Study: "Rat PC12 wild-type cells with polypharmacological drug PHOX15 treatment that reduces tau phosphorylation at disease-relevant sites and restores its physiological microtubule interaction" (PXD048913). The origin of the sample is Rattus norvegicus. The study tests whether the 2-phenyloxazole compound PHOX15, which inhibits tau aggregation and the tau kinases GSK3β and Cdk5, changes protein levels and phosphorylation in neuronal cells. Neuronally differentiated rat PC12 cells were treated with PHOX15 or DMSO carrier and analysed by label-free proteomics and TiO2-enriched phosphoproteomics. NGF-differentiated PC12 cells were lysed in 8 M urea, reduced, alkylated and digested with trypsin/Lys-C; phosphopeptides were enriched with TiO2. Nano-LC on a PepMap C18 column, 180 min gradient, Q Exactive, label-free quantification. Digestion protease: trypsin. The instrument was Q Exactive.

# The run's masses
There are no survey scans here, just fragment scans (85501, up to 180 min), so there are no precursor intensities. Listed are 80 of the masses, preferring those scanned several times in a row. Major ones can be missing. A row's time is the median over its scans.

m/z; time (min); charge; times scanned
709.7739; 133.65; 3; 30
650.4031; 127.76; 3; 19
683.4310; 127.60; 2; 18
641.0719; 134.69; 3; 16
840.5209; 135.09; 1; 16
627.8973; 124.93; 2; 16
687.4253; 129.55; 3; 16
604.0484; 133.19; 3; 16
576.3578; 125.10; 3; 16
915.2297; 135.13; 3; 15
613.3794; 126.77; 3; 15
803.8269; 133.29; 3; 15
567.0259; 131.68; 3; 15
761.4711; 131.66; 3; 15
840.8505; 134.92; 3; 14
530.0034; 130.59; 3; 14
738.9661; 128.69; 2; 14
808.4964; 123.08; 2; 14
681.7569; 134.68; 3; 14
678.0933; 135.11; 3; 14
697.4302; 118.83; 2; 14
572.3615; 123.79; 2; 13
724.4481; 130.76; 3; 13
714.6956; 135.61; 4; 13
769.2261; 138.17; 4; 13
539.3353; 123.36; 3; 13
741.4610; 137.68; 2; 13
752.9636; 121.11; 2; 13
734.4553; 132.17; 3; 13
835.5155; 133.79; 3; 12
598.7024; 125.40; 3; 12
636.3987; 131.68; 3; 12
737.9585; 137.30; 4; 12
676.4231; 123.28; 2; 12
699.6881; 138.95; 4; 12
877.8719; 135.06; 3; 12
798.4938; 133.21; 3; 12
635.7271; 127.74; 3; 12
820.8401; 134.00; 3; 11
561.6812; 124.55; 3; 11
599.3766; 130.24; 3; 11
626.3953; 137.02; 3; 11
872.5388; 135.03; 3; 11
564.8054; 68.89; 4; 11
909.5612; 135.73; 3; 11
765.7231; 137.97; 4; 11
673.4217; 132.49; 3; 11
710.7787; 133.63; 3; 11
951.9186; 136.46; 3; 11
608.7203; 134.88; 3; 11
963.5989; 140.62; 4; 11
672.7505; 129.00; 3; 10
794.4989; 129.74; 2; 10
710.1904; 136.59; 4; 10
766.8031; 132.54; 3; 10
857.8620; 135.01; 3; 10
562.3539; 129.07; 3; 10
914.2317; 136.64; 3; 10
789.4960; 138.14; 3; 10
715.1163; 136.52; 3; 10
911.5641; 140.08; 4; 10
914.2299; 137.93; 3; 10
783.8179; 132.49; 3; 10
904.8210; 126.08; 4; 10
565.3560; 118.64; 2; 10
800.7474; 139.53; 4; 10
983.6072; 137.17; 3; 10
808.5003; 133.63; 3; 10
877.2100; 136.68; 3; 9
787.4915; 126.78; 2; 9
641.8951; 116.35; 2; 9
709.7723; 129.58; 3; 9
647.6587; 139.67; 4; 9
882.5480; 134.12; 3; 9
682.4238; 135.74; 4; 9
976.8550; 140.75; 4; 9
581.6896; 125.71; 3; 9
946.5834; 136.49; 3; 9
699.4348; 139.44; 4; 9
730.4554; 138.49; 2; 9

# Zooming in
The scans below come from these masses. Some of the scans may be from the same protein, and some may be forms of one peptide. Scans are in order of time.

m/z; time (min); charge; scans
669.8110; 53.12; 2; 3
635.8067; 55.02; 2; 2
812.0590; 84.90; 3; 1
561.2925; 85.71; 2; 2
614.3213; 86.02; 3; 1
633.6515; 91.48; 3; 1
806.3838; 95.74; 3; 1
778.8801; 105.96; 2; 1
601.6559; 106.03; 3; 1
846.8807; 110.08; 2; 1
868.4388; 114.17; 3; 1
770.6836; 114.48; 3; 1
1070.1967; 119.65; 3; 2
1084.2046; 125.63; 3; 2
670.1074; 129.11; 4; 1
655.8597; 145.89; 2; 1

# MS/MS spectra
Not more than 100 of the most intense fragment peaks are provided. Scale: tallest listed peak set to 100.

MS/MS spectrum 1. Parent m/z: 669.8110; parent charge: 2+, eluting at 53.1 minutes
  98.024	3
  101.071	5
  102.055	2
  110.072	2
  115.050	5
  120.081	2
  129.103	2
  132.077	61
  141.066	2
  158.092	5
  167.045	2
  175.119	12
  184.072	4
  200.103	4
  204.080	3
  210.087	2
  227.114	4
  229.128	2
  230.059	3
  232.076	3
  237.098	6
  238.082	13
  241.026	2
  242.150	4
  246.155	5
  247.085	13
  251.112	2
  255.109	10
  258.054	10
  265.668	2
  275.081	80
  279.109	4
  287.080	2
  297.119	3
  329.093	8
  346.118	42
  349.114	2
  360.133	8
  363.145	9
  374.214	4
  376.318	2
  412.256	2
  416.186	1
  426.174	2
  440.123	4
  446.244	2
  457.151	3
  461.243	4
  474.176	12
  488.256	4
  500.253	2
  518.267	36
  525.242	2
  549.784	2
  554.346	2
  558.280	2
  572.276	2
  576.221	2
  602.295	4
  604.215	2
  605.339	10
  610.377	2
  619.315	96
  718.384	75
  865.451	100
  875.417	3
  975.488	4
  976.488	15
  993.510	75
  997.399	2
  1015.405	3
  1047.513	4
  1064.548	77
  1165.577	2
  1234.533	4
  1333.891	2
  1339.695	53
Annotation:
y1 +R	175.119
y2 +A	246.155
y3 +Q	374.214
y4 +S	461.243
y5 +G	518.267
y6 +T	619.315
y7 +V	718.384
y8 +F	865.451
y9 +Q	993.510
y10 +A	1064.548
b2 +NC[Carbamidomethyl]	275.081
b3 +A	346.118
b4 +Q	474.176
y1-NH3	158.092
y2-NH3	229.128
y5-H2O	500.253
y9-NH3	976.488
y9-H2O++	488.256
y10-NH3	1047.513
b2-NH3	258.054
b3-NH3	329.093
b4-NH3	457.151
b5-NH3	604.215
a2	247.085
internal AQ	200.103
internal C[Carbamidomethyl]A-CO	204.080
internal C[Carbamidomethyl]A	232.076
internal C[Carbamidomethyl]AQ	360.133
Q immonium	101.071
F immonium	120.081
Call: NC[Carbamidomethyl]AQFVTGSQAR - highly likely

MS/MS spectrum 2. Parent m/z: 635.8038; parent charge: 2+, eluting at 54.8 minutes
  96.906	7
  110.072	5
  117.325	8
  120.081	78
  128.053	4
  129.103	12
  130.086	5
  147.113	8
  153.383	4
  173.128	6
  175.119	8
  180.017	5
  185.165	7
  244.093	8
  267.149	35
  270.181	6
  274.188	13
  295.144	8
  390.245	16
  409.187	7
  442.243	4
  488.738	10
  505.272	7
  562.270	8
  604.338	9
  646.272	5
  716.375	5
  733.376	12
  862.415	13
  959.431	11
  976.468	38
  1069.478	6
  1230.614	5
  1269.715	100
Annotation:
y1 +K	147.113
y3 +SR	390.245
y4 +D	505.272
y5 +V	604.338
y6 +E	733.376
y7 +E	862.415
y8 +N	976.468
y8++	488.738
y9++ +F	562.270
b2 +FF	295.144
b3 +N	409.187
y1-H2O	129.103
y1-NH3	130.086
y8-NH3	959.431
a2	267.149
internal NE	244.093
F immonium	120.081
Call: FFNEEVDSRK - almost certain

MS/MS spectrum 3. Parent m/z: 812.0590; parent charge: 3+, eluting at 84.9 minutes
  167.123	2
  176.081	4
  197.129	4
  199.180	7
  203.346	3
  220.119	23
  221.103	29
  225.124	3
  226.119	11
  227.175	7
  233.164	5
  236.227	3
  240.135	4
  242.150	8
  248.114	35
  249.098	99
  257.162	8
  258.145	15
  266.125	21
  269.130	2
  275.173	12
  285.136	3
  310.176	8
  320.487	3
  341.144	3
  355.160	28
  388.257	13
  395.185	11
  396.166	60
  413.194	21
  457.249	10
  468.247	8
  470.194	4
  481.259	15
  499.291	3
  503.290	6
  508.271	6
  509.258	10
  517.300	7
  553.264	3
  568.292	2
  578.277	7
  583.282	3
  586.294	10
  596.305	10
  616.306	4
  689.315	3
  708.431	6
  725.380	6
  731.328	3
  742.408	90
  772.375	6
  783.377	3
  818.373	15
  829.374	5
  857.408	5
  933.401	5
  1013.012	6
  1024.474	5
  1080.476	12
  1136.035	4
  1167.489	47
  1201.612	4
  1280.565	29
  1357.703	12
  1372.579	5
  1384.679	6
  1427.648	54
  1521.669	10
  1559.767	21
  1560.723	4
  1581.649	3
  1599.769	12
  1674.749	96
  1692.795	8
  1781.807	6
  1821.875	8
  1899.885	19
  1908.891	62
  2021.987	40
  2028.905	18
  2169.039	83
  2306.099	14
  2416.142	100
Annotation:
y2 +QK	275.173
y3 +L	388.257
y4 +E	517.300
y6 +PQ	742.408
y11	1201.612
y12 +R	1357.703
y14 +SD	1559.767
y16 +FD	1821.875
y17 +S	1908.891
y18 +I	2021.987
y19 +F	2169.039
y20 +H	2306.099
b2 +QH	266.125
b3 +F	413.194
b12++	689.315
b15 +TVD	1692.795
y2-H2O	257.162
y2-NH3	258.145
y4-H2O	499.291
y6-NH3	725.380
y15-NH3++	829.374
b2-H2O	248.114
b2-NH3	249.098
b3-H2O	395.185
b3-NH3	396.166
b4-H2O	508.271
b4-NH3	509.258
b7-H2O	857.408
b13-NH3++	731.328
b14-NH3	1560.723
b15-H2O	1674.749
b17-H2O	1899.885
b18-H2O	2028.905
b20-NH3++	1136.035
internal PQ	226.119
internal LQ	242.150
internal HF	285.136
internal DPQ	341.144
internal PQE	355.160
internal PQEL	468.247
internal PQELQ	596.305
Call: QHFISFDSDRSGTVDPQELQK - almost certain

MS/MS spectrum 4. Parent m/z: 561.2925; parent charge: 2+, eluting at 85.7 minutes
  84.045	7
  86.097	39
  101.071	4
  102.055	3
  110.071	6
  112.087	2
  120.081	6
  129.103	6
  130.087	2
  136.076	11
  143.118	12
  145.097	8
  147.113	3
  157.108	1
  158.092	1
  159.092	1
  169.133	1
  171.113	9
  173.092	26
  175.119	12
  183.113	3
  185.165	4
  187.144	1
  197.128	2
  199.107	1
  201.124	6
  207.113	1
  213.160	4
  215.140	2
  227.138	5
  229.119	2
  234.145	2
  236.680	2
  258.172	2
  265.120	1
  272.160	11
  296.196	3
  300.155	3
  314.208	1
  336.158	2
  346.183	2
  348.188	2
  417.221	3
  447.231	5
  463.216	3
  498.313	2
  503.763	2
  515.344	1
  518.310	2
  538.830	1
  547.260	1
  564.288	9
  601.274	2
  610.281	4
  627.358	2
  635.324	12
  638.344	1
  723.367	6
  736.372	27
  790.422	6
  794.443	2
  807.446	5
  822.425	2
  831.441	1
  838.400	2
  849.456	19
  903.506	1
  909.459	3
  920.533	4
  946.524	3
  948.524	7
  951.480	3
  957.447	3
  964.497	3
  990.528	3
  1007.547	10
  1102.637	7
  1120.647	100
Annotation:
y1 +K	147.113
y2 +S	234.145
y3 +N	348.188
y4 +D	463.216
y5 +F	610.281
y6 +L	723.367
y8 +EV	951.480
b2 +AV	171.113
b3 +E	300.155
y1-H2O	129.103
y1-NH3	130.087
a2	143.118
a3	272.160
E-H2O immonium	84.045
L/I immonium	86.097
E immonium	102.055
F immonium	120.081
Call: AVEVLFDNSK - highly likely
Likely interfering peptide: TAVLTAFANGR, charge 2, m/z 560.81; its peaks: b2 173.092, y1 175.119, y3 346.183, y4 417.221, y5 564.288, y6 635.324, y7 736.372, y8 849.456, y9 948.524

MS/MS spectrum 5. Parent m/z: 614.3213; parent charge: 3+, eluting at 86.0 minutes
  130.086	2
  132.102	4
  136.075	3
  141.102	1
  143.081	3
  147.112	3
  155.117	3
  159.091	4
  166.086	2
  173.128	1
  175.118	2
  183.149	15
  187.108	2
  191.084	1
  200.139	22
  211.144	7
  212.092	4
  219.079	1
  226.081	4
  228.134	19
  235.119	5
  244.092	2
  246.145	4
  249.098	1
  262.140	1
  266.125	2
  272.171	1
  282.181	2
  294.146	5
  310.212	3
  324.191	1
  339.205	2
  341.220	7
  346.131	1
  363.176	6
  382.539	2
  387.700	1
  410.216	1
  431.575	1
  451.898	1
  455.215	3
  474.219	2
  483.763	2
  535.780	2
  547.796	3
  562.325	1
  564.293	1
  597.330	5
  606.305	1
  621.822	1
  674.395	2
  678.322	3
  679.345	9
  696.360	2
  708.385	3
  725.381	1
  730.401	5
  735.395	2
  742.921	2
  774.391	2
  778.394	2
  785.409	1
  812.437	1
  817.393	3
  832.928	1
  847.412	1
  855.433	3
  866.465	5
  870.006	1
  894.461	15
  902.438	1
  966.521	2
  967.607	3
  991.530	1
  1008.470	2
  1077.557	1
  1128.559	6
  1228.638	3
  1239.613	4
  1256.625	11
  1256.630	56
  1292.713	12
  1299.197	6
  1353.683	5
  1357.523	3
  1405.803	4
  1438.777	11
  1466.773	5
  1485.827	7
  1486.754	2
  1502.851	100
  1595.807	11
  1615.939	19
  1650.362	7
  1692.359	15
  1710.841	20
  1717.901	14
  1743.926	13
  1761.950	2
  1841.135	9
Annotation:
y1 +L	132.102
y2 +N	246.145
b5	708.385
b6 +W	894.461
b7 +P	991.530
b8 +H	1128.559
b9 +Q	1256.630
b10 +P	1353.683
b11 +I	1466.773
b12 +E	1595.807
b13++ +N	855.433
y6-NH3	696.360
b9-NH3	1239.613
b11-NH3++	725.381
a6	866.465
a9	1228.638
a11	1438.777
internal QPI	339.205
internal PHQ	363.176
Y immonium	136.075
W immonium	159.091
Call: RKYPYWPHQPIENL - almost certain
Likely interfering peptide: NLLPIVVQHVAGSSRPR, charge 3, m/z 615.03; its peaks: y1 175.118, b2 228.134, y2 272.171, b3 341.220, y7 730.401, y9 966.521, y12 1292.713, y13 1405.803, y14 1502.851, y15 1615.939

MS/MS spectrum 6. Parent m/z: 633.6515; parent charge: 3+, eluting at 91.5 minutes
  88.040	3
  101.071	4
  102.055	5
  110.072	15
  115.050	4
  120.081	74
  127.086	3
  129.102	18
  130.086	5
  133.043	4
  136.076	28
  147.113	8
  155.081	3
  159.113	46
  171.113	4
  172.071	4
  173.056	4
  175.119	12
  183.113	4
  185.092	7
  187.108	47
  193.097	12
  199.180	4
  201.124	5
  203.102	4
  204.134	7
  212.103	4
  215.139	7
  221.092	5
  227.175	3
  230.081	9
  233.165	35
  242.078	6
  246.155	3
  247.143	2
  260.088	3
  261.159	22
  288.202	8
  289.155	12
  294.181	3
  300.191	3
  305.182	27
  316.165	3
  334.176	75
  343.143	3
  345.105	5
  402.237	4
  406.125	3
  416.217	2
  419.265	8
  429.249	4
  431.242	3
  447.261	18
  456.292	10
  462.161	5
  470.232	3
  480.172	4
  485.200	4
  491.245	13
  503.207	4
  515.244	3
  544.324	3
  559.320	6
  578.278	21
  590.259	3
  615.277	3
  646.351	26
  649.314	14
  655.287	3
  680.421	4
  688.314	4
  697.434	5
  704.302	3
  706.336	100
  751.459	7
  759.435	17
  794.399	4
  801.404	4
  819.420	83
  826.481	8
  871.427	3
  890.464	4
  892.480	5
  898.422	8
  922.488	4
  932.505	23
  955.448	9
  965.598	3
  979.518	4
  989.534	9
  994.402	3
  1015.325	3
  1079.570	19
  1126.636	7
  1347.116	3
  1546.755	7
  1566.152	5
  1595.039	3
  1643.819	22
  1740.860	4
Annotation:
y1 +R	175.119
y2 +A	246.155
y4 +PL	456.292
y6 +LQ	697.434
y7 +E	826.481
y8 +Y	989.534
y13	1546.755
y14 +P	1643.819
y15 +P	1740.860
y6-NH3	680.421
Q immonium	101.071
E immonium	102.055
H immonium	110.072
F immonium	120.081
Y immonium	136.076
Call: TGPPGFSEHYELQPLAR - almost certain
Likely interfering peptide: SVFILGASGETGK, charge 2, m/z 633.34; its peaks: y1 147.113, b2 187.108, y2 204.134, y3 305.182, b3 334.176, b4 447.261, y5 491.245, y6 578.278, y7 649.314, y8 706.336, y9 819.420, y10 932.505, y11 1079.570

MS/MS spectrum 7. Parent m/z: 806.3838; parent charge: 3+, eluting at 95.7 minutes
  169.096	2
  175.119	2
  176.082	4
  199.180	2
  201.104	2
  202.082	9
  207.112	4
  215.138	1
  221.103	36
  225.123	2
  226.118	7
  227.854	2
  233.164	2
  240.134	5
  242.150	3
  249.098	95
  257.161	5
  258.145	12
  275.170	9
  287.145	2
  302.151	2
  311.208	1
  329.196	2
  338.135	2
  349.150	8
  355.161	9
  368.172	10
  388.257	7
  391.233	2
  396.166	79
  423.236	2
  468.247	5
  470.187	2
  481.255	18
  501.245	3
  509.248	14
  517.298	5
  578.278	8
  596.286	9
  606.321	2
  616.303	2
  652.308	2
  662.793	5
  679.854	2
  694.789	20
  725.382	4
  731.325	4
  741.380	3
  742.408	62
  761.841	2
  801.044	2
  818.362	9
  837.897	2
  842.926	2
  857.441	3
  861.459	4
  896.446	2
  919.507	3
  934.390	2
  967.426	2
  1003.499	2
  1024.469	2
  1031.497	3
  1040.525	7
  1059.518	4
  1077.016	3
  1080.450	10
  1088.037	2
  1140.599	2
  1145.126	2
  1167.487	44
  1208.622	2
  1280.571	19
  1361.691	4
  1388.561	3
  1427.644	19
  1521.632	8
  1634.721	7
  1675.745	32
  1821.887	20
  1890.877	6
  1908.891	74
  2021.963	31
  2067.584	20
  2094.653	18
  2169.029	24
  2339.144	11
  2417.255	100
Compared with scan 3, this peptide measures about 17.03 Da lighter. The peaks in common include that scan's y2, y3, y4, y6, y16, y17, y18 and y19. Shifted by that mass: that scan's b2 to 249.098, b3 to 396.166, b15 to 1675.745.
Annotation:
y2 +QK	275.170
y3 +L	388.257
y4 +E	517.298
y6 +PQ	742.408
y7 +D	857.441
y15++	837.897
y16 +F	1821.887
y17 +S	1908.891
y18 +I	2021.963
y19 +F	2169.029
b2 +[Gln->pyro-Glu]-QH	249.098
b3 +F	396.166
b4 +I	509.248
b5 +S	596.286
b13++	731.325
b15 +VD	1675.745
y2-H2O	257.161
y2-NH3	258.145
y6-NH3	725.382
y9-NH3	1040.525
y17-H2O	1890.877
b5-H2O	578.278
a2	221.103
a3	368.172
a4	481.255
internal PQ	226.118
internal LQ	242.150
internal PQE	355.161
internal PQEL	468.247
internal DPQE	470.187
Call: [Gln->pyro-Glu]-QHFISFDSDRSGTVDPQELQK - almost certain

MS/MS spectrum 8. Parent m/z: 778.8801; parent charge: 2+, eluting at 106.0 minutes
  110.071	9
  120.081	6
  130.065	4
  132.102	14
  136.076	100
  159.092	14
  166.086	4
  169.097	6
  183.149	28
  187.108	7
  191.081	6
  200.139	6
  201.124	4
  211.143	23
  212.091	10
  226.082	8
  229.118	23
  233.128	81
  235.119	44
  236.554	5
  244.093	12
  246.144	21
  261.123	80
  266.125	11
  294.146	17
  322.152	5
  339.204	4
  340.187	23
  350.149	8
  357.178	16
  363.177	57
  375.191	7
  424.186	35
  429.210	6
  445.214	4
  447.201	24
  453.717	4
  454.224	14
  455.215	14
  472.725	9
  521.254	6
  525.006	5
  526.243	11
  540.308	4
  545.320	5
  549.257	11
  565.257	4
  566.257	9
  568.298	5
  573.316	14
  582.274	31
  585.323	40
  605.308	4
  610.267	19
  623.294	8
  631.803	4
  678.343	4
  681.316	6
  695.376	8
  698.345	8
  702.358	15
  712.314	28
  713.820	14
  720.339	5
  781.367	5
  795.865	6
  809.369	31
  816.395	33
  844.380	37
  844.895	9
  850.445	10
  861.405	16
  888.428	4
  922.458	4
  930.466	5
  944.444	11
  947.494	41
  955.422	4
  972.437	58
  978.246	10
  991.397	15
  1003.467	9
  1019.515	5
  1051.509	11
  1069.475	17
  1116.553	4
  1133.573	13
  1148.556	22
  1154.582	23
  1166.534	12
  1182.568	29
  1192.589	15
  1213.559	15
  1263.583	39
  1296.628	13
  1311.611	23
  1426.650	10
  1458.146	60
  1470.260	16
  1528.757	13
Relative to scan 5, the neutral mass is about 284.20 Da lighter. Shared peaks include that scan's y1 and y2. Moved by the same mass: scan 5's b5 to 424.186 (b3 here), b6 to 610.267 (b4 here), b8 to 844.380 (b6 here), b9 to 972.437 (b7 here), b10 to 1069.475 (b8 here).
Annotation:
y1 +L	132.102
y2 +N	246.144
y3 +E	375.191
y5 +PI	585.323
y7 +HQ	850.445
y8 +P	947.494
y9 +W	1133.573
y10 +Y	1296.628
b2 +YP	261.123
b3 +Y	424.186
b4 +W	610.267
b6 +PH	844.380
b7 +Q	972.437
b8 +P	1069.475
b9 +I	1182.568
b10 +E	1311.611
y2-NH3	229.118
y3-H2O	357.178
y5-NH3	568.298
y6-H2O	695.376
y8-NH3	930.466
y9-NH3	1116.553
b7-NH3	955.422
b8-H2O++	526.243
a2	233.128
a4	582.274
a7	944.444
a9	1154.582
internal PI-CO	183.149
internal PI	211.143
internal EN-H2O	226.082
internal PH	235.119
internal EN	244.093
internal HQ	266.125
internal YW-CO	322.152
internal QPI	339.204
internal PIE	340.187
internal YW	350.149
internal PHQ	363.177
internal PYW	447.201
internal WPHQ	549.257
internal PHQPI	573.316
internal PYWPH	681.316
internal PHQPIE	702.358
internal PYWPHQ	809.369
H immonium	110.071
Y immonium	136.076
W immonium	159.092
Call: YPYWPHQPIENL - almost certain

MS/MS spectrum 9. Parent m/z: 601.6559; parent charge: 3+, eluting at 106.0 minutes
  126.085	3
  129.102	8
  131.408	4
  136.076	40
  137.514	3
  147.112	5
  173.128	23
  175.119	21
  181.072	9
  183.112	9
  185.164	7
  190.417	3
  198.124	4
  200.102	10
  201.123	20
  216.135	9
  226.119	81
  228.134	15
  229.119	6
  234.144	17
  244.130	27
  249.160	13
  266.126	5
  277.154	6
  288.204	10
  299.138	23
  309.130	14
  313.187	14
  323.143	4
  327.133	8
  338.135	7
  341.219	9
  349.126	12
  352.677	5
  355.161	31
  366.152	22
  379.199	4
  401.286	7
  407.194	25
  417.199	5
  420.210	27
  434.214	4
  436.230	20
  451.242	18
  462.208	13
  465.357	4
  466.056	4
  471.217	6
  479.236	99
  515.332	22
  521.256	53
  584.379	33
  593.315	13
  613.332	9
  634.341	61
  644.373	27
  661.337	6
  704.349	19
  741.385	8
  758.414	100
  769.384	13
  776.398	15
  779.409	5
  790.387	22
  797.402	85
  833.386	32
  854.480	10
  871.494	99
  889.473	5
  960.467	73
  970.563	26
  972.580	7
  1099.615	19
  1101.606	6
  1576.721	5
Annotation:
y1 +R	175.119
y2 +L	288.204
y3 +L	401.286
y4 +N	515.332
y5 +E	644.373
y6 +N	758.414
y7 +L	871.494
y8 +V	970.563
y9 +E	1099.615
b1 +[Carbamyl]-H	181.072
b2 +Q	309.130
b3 +G	366.152
b4 +L	479.236
b6 +PQ	704.349
b6++	352.677
b7 +E	833.386
b7++	417.199
y6-NH3	741.385
y7-NH3	854.480
b3-NH3	349.126
b4-NH3	462.208
a4	451.242
internal NLL	341.219
internal PQE	355.161
internal LNEN	471.217
Call: [Carbamyl]-HQGLPQEVLNENLLR - highly likely

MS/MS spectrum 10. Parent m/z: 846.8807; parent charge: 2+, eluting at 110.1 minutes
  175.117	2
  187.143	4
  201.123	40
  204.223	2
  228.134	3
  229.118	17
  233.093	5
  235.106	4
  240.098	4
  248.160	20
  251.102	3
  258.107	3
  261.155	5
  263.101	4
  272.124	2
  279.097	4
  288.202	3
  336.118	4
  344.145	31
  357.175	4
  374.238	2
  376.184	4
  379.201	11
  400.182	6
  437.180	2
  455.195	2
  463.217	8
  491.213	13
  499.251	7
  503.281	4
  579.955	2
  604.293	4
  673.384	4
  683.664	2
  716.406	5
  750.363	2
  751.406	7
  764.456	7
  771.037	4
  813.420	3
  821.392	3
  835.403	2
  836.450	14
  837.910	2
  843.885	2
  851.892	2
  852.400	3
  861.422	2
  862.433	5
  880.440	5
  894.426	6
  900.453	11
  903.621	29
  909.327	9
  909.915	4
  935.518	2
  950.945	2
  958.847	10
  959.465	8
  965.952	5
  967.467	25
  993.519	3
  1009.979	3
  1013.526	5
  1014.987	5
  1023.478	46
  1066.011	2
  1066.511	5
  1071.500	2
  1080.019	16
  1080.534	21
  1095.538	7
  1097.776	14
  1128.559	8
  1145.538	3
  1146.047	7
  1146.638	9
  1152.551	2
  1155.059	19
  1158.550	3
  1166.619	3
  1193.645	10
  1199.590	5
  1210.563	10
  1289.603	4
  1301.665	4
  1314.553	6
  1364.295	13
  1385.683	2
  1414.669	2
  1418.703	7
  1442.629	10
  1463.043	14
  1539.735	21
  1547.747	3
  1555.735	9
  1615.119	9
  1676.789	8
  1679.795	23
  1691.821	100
Annotation:
y2 +NK	261.155
y3 +L	374.238
y4 +E	503.281
y6 +GL	673.384
y7 +Y	836.450
y8 +V	935.518
y9 +C[Carbamidomethyl]	1095.538
y10 +D	1210.563
y12 +GF	1414.669
b2 +YD	279.097
b3 +G	336.118
a2	251.102
Call: YDGFDC[Carbamidomethyl]VYGLELNK - highly likely
Likely interfering peptide: DIDFLKEEEHDRFLEEIMTK, charge 3, m/z 846.41; its peaks: b2 229.118, y2 248.160, b3 344.145, y3 379.201, b4 491.213, b5 604.293, y6 750.363, y9 1166.619, y11 1418.703, y12 1547.747, y13 1676.789

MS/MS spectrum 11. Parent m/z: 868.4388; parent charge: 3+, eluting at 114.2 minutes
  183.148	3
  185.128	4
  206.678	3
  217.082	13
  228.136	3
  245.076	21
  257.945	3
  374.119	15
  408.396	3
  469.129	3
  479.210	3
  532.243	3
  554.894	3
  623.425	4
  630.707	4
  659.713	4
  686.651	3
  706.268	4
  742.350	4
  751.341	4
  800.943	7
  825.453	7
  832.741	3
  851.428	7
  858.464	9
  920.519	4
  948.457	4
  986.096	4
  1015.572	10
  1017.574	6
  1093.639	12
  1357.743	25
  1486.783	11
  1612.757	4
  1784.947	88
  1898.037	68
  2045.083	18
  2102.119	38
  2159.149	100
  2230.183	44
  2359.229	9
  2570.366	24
Annotation:
y12	1357.743
y13 +E	1486.783
y16 +ANL	1784.947
y17 +I	1898.037
y18 +F	2045.083
y19 +G	2102.119
y20 +G	2159.149
y21 +A	2230.183
y22 +E	2359.229
b2 +DE	245.076
b3 +E	374.119
b7	706.268
a2	217.082
internal IA	185.128
internal NL	228.136
Call: DEEAGGFIANLEPVSLSDREVISR - highly likely

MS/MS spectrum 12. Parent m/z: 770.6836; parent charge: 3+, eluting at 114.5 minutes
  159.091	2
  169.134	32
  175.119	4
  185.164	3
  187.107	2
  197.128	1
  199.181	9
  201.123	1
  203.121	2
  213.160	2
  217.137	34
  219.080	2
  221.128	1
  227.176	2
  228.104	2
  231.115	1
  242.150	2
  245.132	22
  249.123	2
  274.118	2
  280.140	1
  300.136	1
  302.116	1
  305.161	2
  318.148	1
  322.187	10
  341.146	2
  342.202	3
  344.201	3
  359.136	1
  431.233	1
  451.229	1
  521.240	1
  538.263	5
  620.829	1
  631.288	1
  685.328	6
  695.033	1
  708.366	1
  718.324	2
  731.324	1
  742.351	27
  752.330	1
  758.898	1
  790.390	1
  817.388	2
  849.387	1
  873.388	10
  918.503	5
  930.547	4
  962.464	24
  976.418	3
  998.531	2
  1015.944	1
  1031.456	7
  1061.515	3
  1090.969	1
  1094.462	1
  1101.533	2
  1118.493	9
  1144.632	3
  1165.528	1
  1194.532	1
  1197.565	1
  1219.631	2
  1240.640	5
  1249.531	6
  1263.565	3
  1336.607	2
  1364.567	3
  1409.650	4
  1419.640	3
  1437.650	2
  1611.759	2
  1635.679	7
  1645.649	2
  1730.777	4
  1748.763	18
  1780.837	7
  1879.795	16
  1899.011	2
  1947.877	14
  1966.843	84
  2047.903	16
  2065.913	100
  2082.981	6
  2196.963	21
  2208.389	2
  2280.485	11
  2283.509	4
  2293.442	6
Annotation:
y1 +R	175.119
y2 +F	322.187
y3 +E	451.229
y4 +S	538.263
y5 +F	685.328
y6 +G	742.351
y7 +M	873.388
y9 +GT	1031.456
y10 +S	1118.493
y11 +M	1249.531
y12 +D	1364.567
y14 +DR	1635.679
y15 +L	1748.763
y16 +M	1879.795
y17 +S	1966.843
y18 +V	2065.913
y19 +M	2196.963
b2 +LM	245.132
b3 +V	344.201
b4 +S	431.233
b7 +MLD	790.390
b9 +RD	1061.515
b12 +MSG	1336.607
b13 +T	1437.650
y2-NH3	305.161
y4-NH3	521.240
y13-NH3++	752.330
y15-H2O	1730.777
y18-H2O	2047.903
b11-H2O++	631.288
b13-H2O	1419.640
a2	217.137
a13	1409.650
internal VS	187.107
internal MV-CO	203.121
internal SM	219.080
internal MV	231.115
internal MVS-H2O	300.136
internal MVS	318.148
Call: LMVSMLDRDMSGTMGFSEFR - almost certain

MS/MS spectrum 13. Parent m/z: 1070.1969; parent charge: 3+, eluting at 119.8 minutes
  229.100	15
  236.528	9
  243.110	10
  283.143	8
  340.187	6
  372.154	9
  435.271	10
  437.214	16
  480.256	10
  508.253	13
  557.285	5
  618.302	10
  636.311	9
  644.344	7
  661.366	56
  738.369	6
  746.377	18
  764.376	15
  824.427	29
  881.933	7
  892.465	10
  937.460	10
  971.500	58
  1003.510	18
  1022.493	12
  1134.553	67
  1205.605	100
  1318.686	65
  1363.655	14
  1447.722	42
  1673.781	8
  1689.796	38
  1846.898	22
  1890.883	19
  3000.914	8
Annotation:
y3 +LFR	435.271
y5 +PE	661.366
y6 +Y	824.427
y7 +F	971.500
y8 +Y	1134.553
y9 +A	1205.605
y10 +L	1318.686
y11 +E	1447.722
y15	1846.898
b4	437.214
b5 +A	508.253
b6 +Q	636.311
b7 +Q	764.376
b8 +K	892.465
b17	1890.883
y5-NH3	644.344
y13-NH3	1673.781
b6-H2O	618.302
b9-H2O	1003.510
a5	480.256
internal PM	229.100
internal PEL	340.187
Call: EGIHAQQKEPMIGVN[Deamidated]QELAYFYPELFR - about even; or EGIHAQQKEPMIGVNQ[Deamidated]ELAYFYPELFR - less likely
Positional isomers that this scan does not fully resolve.

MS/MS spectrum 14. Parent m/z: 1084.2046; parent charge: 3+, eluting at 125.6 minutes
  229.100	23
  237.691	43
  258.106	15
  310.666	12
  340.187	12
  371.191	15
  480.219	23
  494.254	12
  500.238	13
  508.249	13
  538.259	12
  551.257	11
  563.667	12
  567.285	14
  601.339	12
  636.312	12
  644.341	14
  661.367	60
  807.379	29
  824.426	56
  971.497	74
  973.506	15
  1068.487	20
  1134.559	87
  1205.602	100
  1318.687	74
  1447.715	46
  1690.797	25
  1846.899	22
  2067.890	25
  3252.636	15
Annotation:
y5	661.367
y6 +Y	824.426
y7 +F	971.497
y8 +Y	1134.559
y9 +A	1205.602
y10 +L	1318.687
y11 +E	1447.715
b4	480.219
b5 +A	551.257
b7 +QQ	807.379
y5-NH3	644.341
internal PM	229.100
internal QE	258.106
internal PEL	340.187
internal QEL	371.191
Call: [Carbamyl]-EGIHAQQKEPMIGVNQELAYFYPELFR - less likely

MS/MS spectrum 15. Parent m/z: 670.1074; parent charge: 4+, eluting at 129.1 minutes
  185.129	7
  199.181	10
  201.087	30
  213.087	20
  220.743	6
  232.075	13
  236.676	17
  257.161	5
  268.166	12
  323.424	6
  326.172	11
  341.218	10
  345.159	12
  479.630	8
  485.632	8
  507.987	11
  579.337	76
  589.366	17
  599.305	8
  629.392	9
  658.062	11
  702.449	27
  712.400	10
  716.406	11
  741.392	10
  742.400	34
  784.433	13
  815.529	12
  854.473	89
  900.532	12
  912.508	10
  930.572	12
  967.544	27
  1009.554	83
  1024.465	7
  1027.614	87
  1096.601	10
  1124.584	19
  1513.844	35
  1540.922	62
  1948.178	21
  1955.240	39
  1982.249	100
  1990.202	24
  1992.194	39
Annotation:
y5	579.337
y6 +Y	742.400
y8 +GL	912.508
y9 +P	1009.554
y10 +D	1124.584
b6	712.400
b8 +AA	854.473
b10 +LE	1096.601
internal PGL	268.166
internal IDP	326.172
internal C[Carbamidomethyl]AI	345.159
Call: LDRDVLAALEC[Carbamidomethyl]AIIDPGLYPAVHR - highly likely

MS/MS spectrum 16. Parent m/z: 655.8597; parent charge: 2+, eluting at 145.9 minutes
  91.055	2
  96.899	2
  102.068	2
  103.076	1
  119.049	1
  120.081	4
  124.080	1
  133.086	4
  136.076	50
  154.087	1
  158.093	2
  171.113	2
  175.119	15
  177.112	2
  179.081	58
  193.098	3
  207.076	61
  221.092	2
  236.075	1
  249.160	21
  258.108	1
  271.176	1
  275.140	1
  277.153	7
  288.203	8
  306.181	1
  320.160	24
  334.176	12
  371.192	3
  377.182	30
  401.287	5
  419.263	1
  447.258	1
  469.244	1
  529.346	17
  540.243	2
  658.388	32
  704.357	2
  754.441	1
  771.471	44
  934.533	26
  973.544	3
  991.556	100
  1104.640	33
Annotation:
y1 +R	175.119
y2 +L	288.203
y3 +L	401.287
y4 +Q	529.346
y5 +E	658.388
y6 +L	771.471
y7 +Y	934.533
y8 +G	991.556
y9 +L	1104.640
b1 +[Carbamyl]-Y	207.076
b2 +L	320.160
b3 +G	377.182
b4 +Y	540.243
y1-NH3	158.093
y2-NH3	271.176
y6-NH3	754.441
y8-H2O	973.544
a1	179.081
internal LG	171.113
internal GY-CO	193.098
internal GY	221.092
internal YL-CO	249.160
internal EQ	258.108
internal YL	277.153
internal LGY	334.176
internal LEQ	371.192
internal LGYL	447.258
Y immonium	136.076
Call: [Carbamyl]-YLGYLEQLLR - highly likely

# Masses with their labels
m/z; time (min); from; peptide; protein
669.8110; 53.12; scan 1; NC[Carbamidomethyl]AQFVTGSQAR; Atp5pd
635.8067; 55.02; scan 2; FFNEEVDSRK; Acad9
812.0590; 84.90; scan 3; QHFISFDSDRSGTVDPQELQK; Sri
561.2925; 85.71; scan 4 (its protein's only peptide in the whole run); AVEVLFDNSK; Rsl1d1 (rests on one peptide)
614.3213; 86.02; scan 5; RKYPYWPHQPIENL; Atp5pd
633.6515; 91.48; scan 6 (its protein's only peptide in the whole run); TGPPGFSEHYELQPLAR; Disp2 (rests on one peptide)
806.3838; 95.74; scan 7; [Gln->pyro-Glu]-QHFISFDSDRSGTVDPQELQK; Sri
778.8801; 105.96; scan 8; YPYWPHQPIENL; Atp5pd
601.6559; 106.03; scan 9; [Carbamyl]-HQGLPQEVLNENLLR; CSN1S1 of Bos taurus, a contaminant
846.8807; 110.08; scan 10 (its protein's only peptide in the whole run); YDGFDC[Carbamidomethyl]VYGLELNK; Spin1 (rests on one peptide)
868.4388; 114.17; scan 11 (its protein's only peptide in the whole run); DEEAGGFIANLEPVSLSDREVISR; Exosc2 (rests on one peptide)
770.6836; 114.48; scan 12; LMVSMLDRDMSGTMGFSEFR; Sri
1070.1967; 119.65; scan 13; EGIHAQQKEPMIGVN[Deamidated]QELAYFYPELFR (site uncertain); CSN1S1 of Bos taurus, a contaminant
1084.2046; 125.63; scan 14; [Carbamyl]-EGIHAQQKEPMIGVNQELAYFYPELFR (only a guess); CSN1S1 of Bos taurus, a contaminant, if the peptide is right
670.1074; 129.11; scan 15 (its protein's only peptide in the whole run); LDRDVLAALEC[Carbamidomethyl]AIIDPGLYPAVHR; Ankle2 (rests on one peptide)
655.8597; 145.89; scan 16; [Carbamyl]-YLGYLEQLLR; CSN1S1 of Bos taurus, a contaminant

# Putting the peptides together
- Scans 1, 5 and 8: 3 peptides of ATP synthase peripheral stalk subunit d, mitochondrial (Atp5pd, P31399). These scans cover residues 100-111 and 148-161 of its 161 residues.
- Scans 3, 7 and 12: 2 peptides of Sorcin (Sri, A0ABK0LNI2). These scans cover residues 117-136 and 147-167 of its 235 residues.
- Scans 9, 13 and 16: 3 peptides of Alpha-S1-casein (CSN1S1, P02662, Bos taurus), a common contaminant. These scans cover residues 23-37, 106-115 and 140-166 of its 214 residues. Scan 14 may belong here too.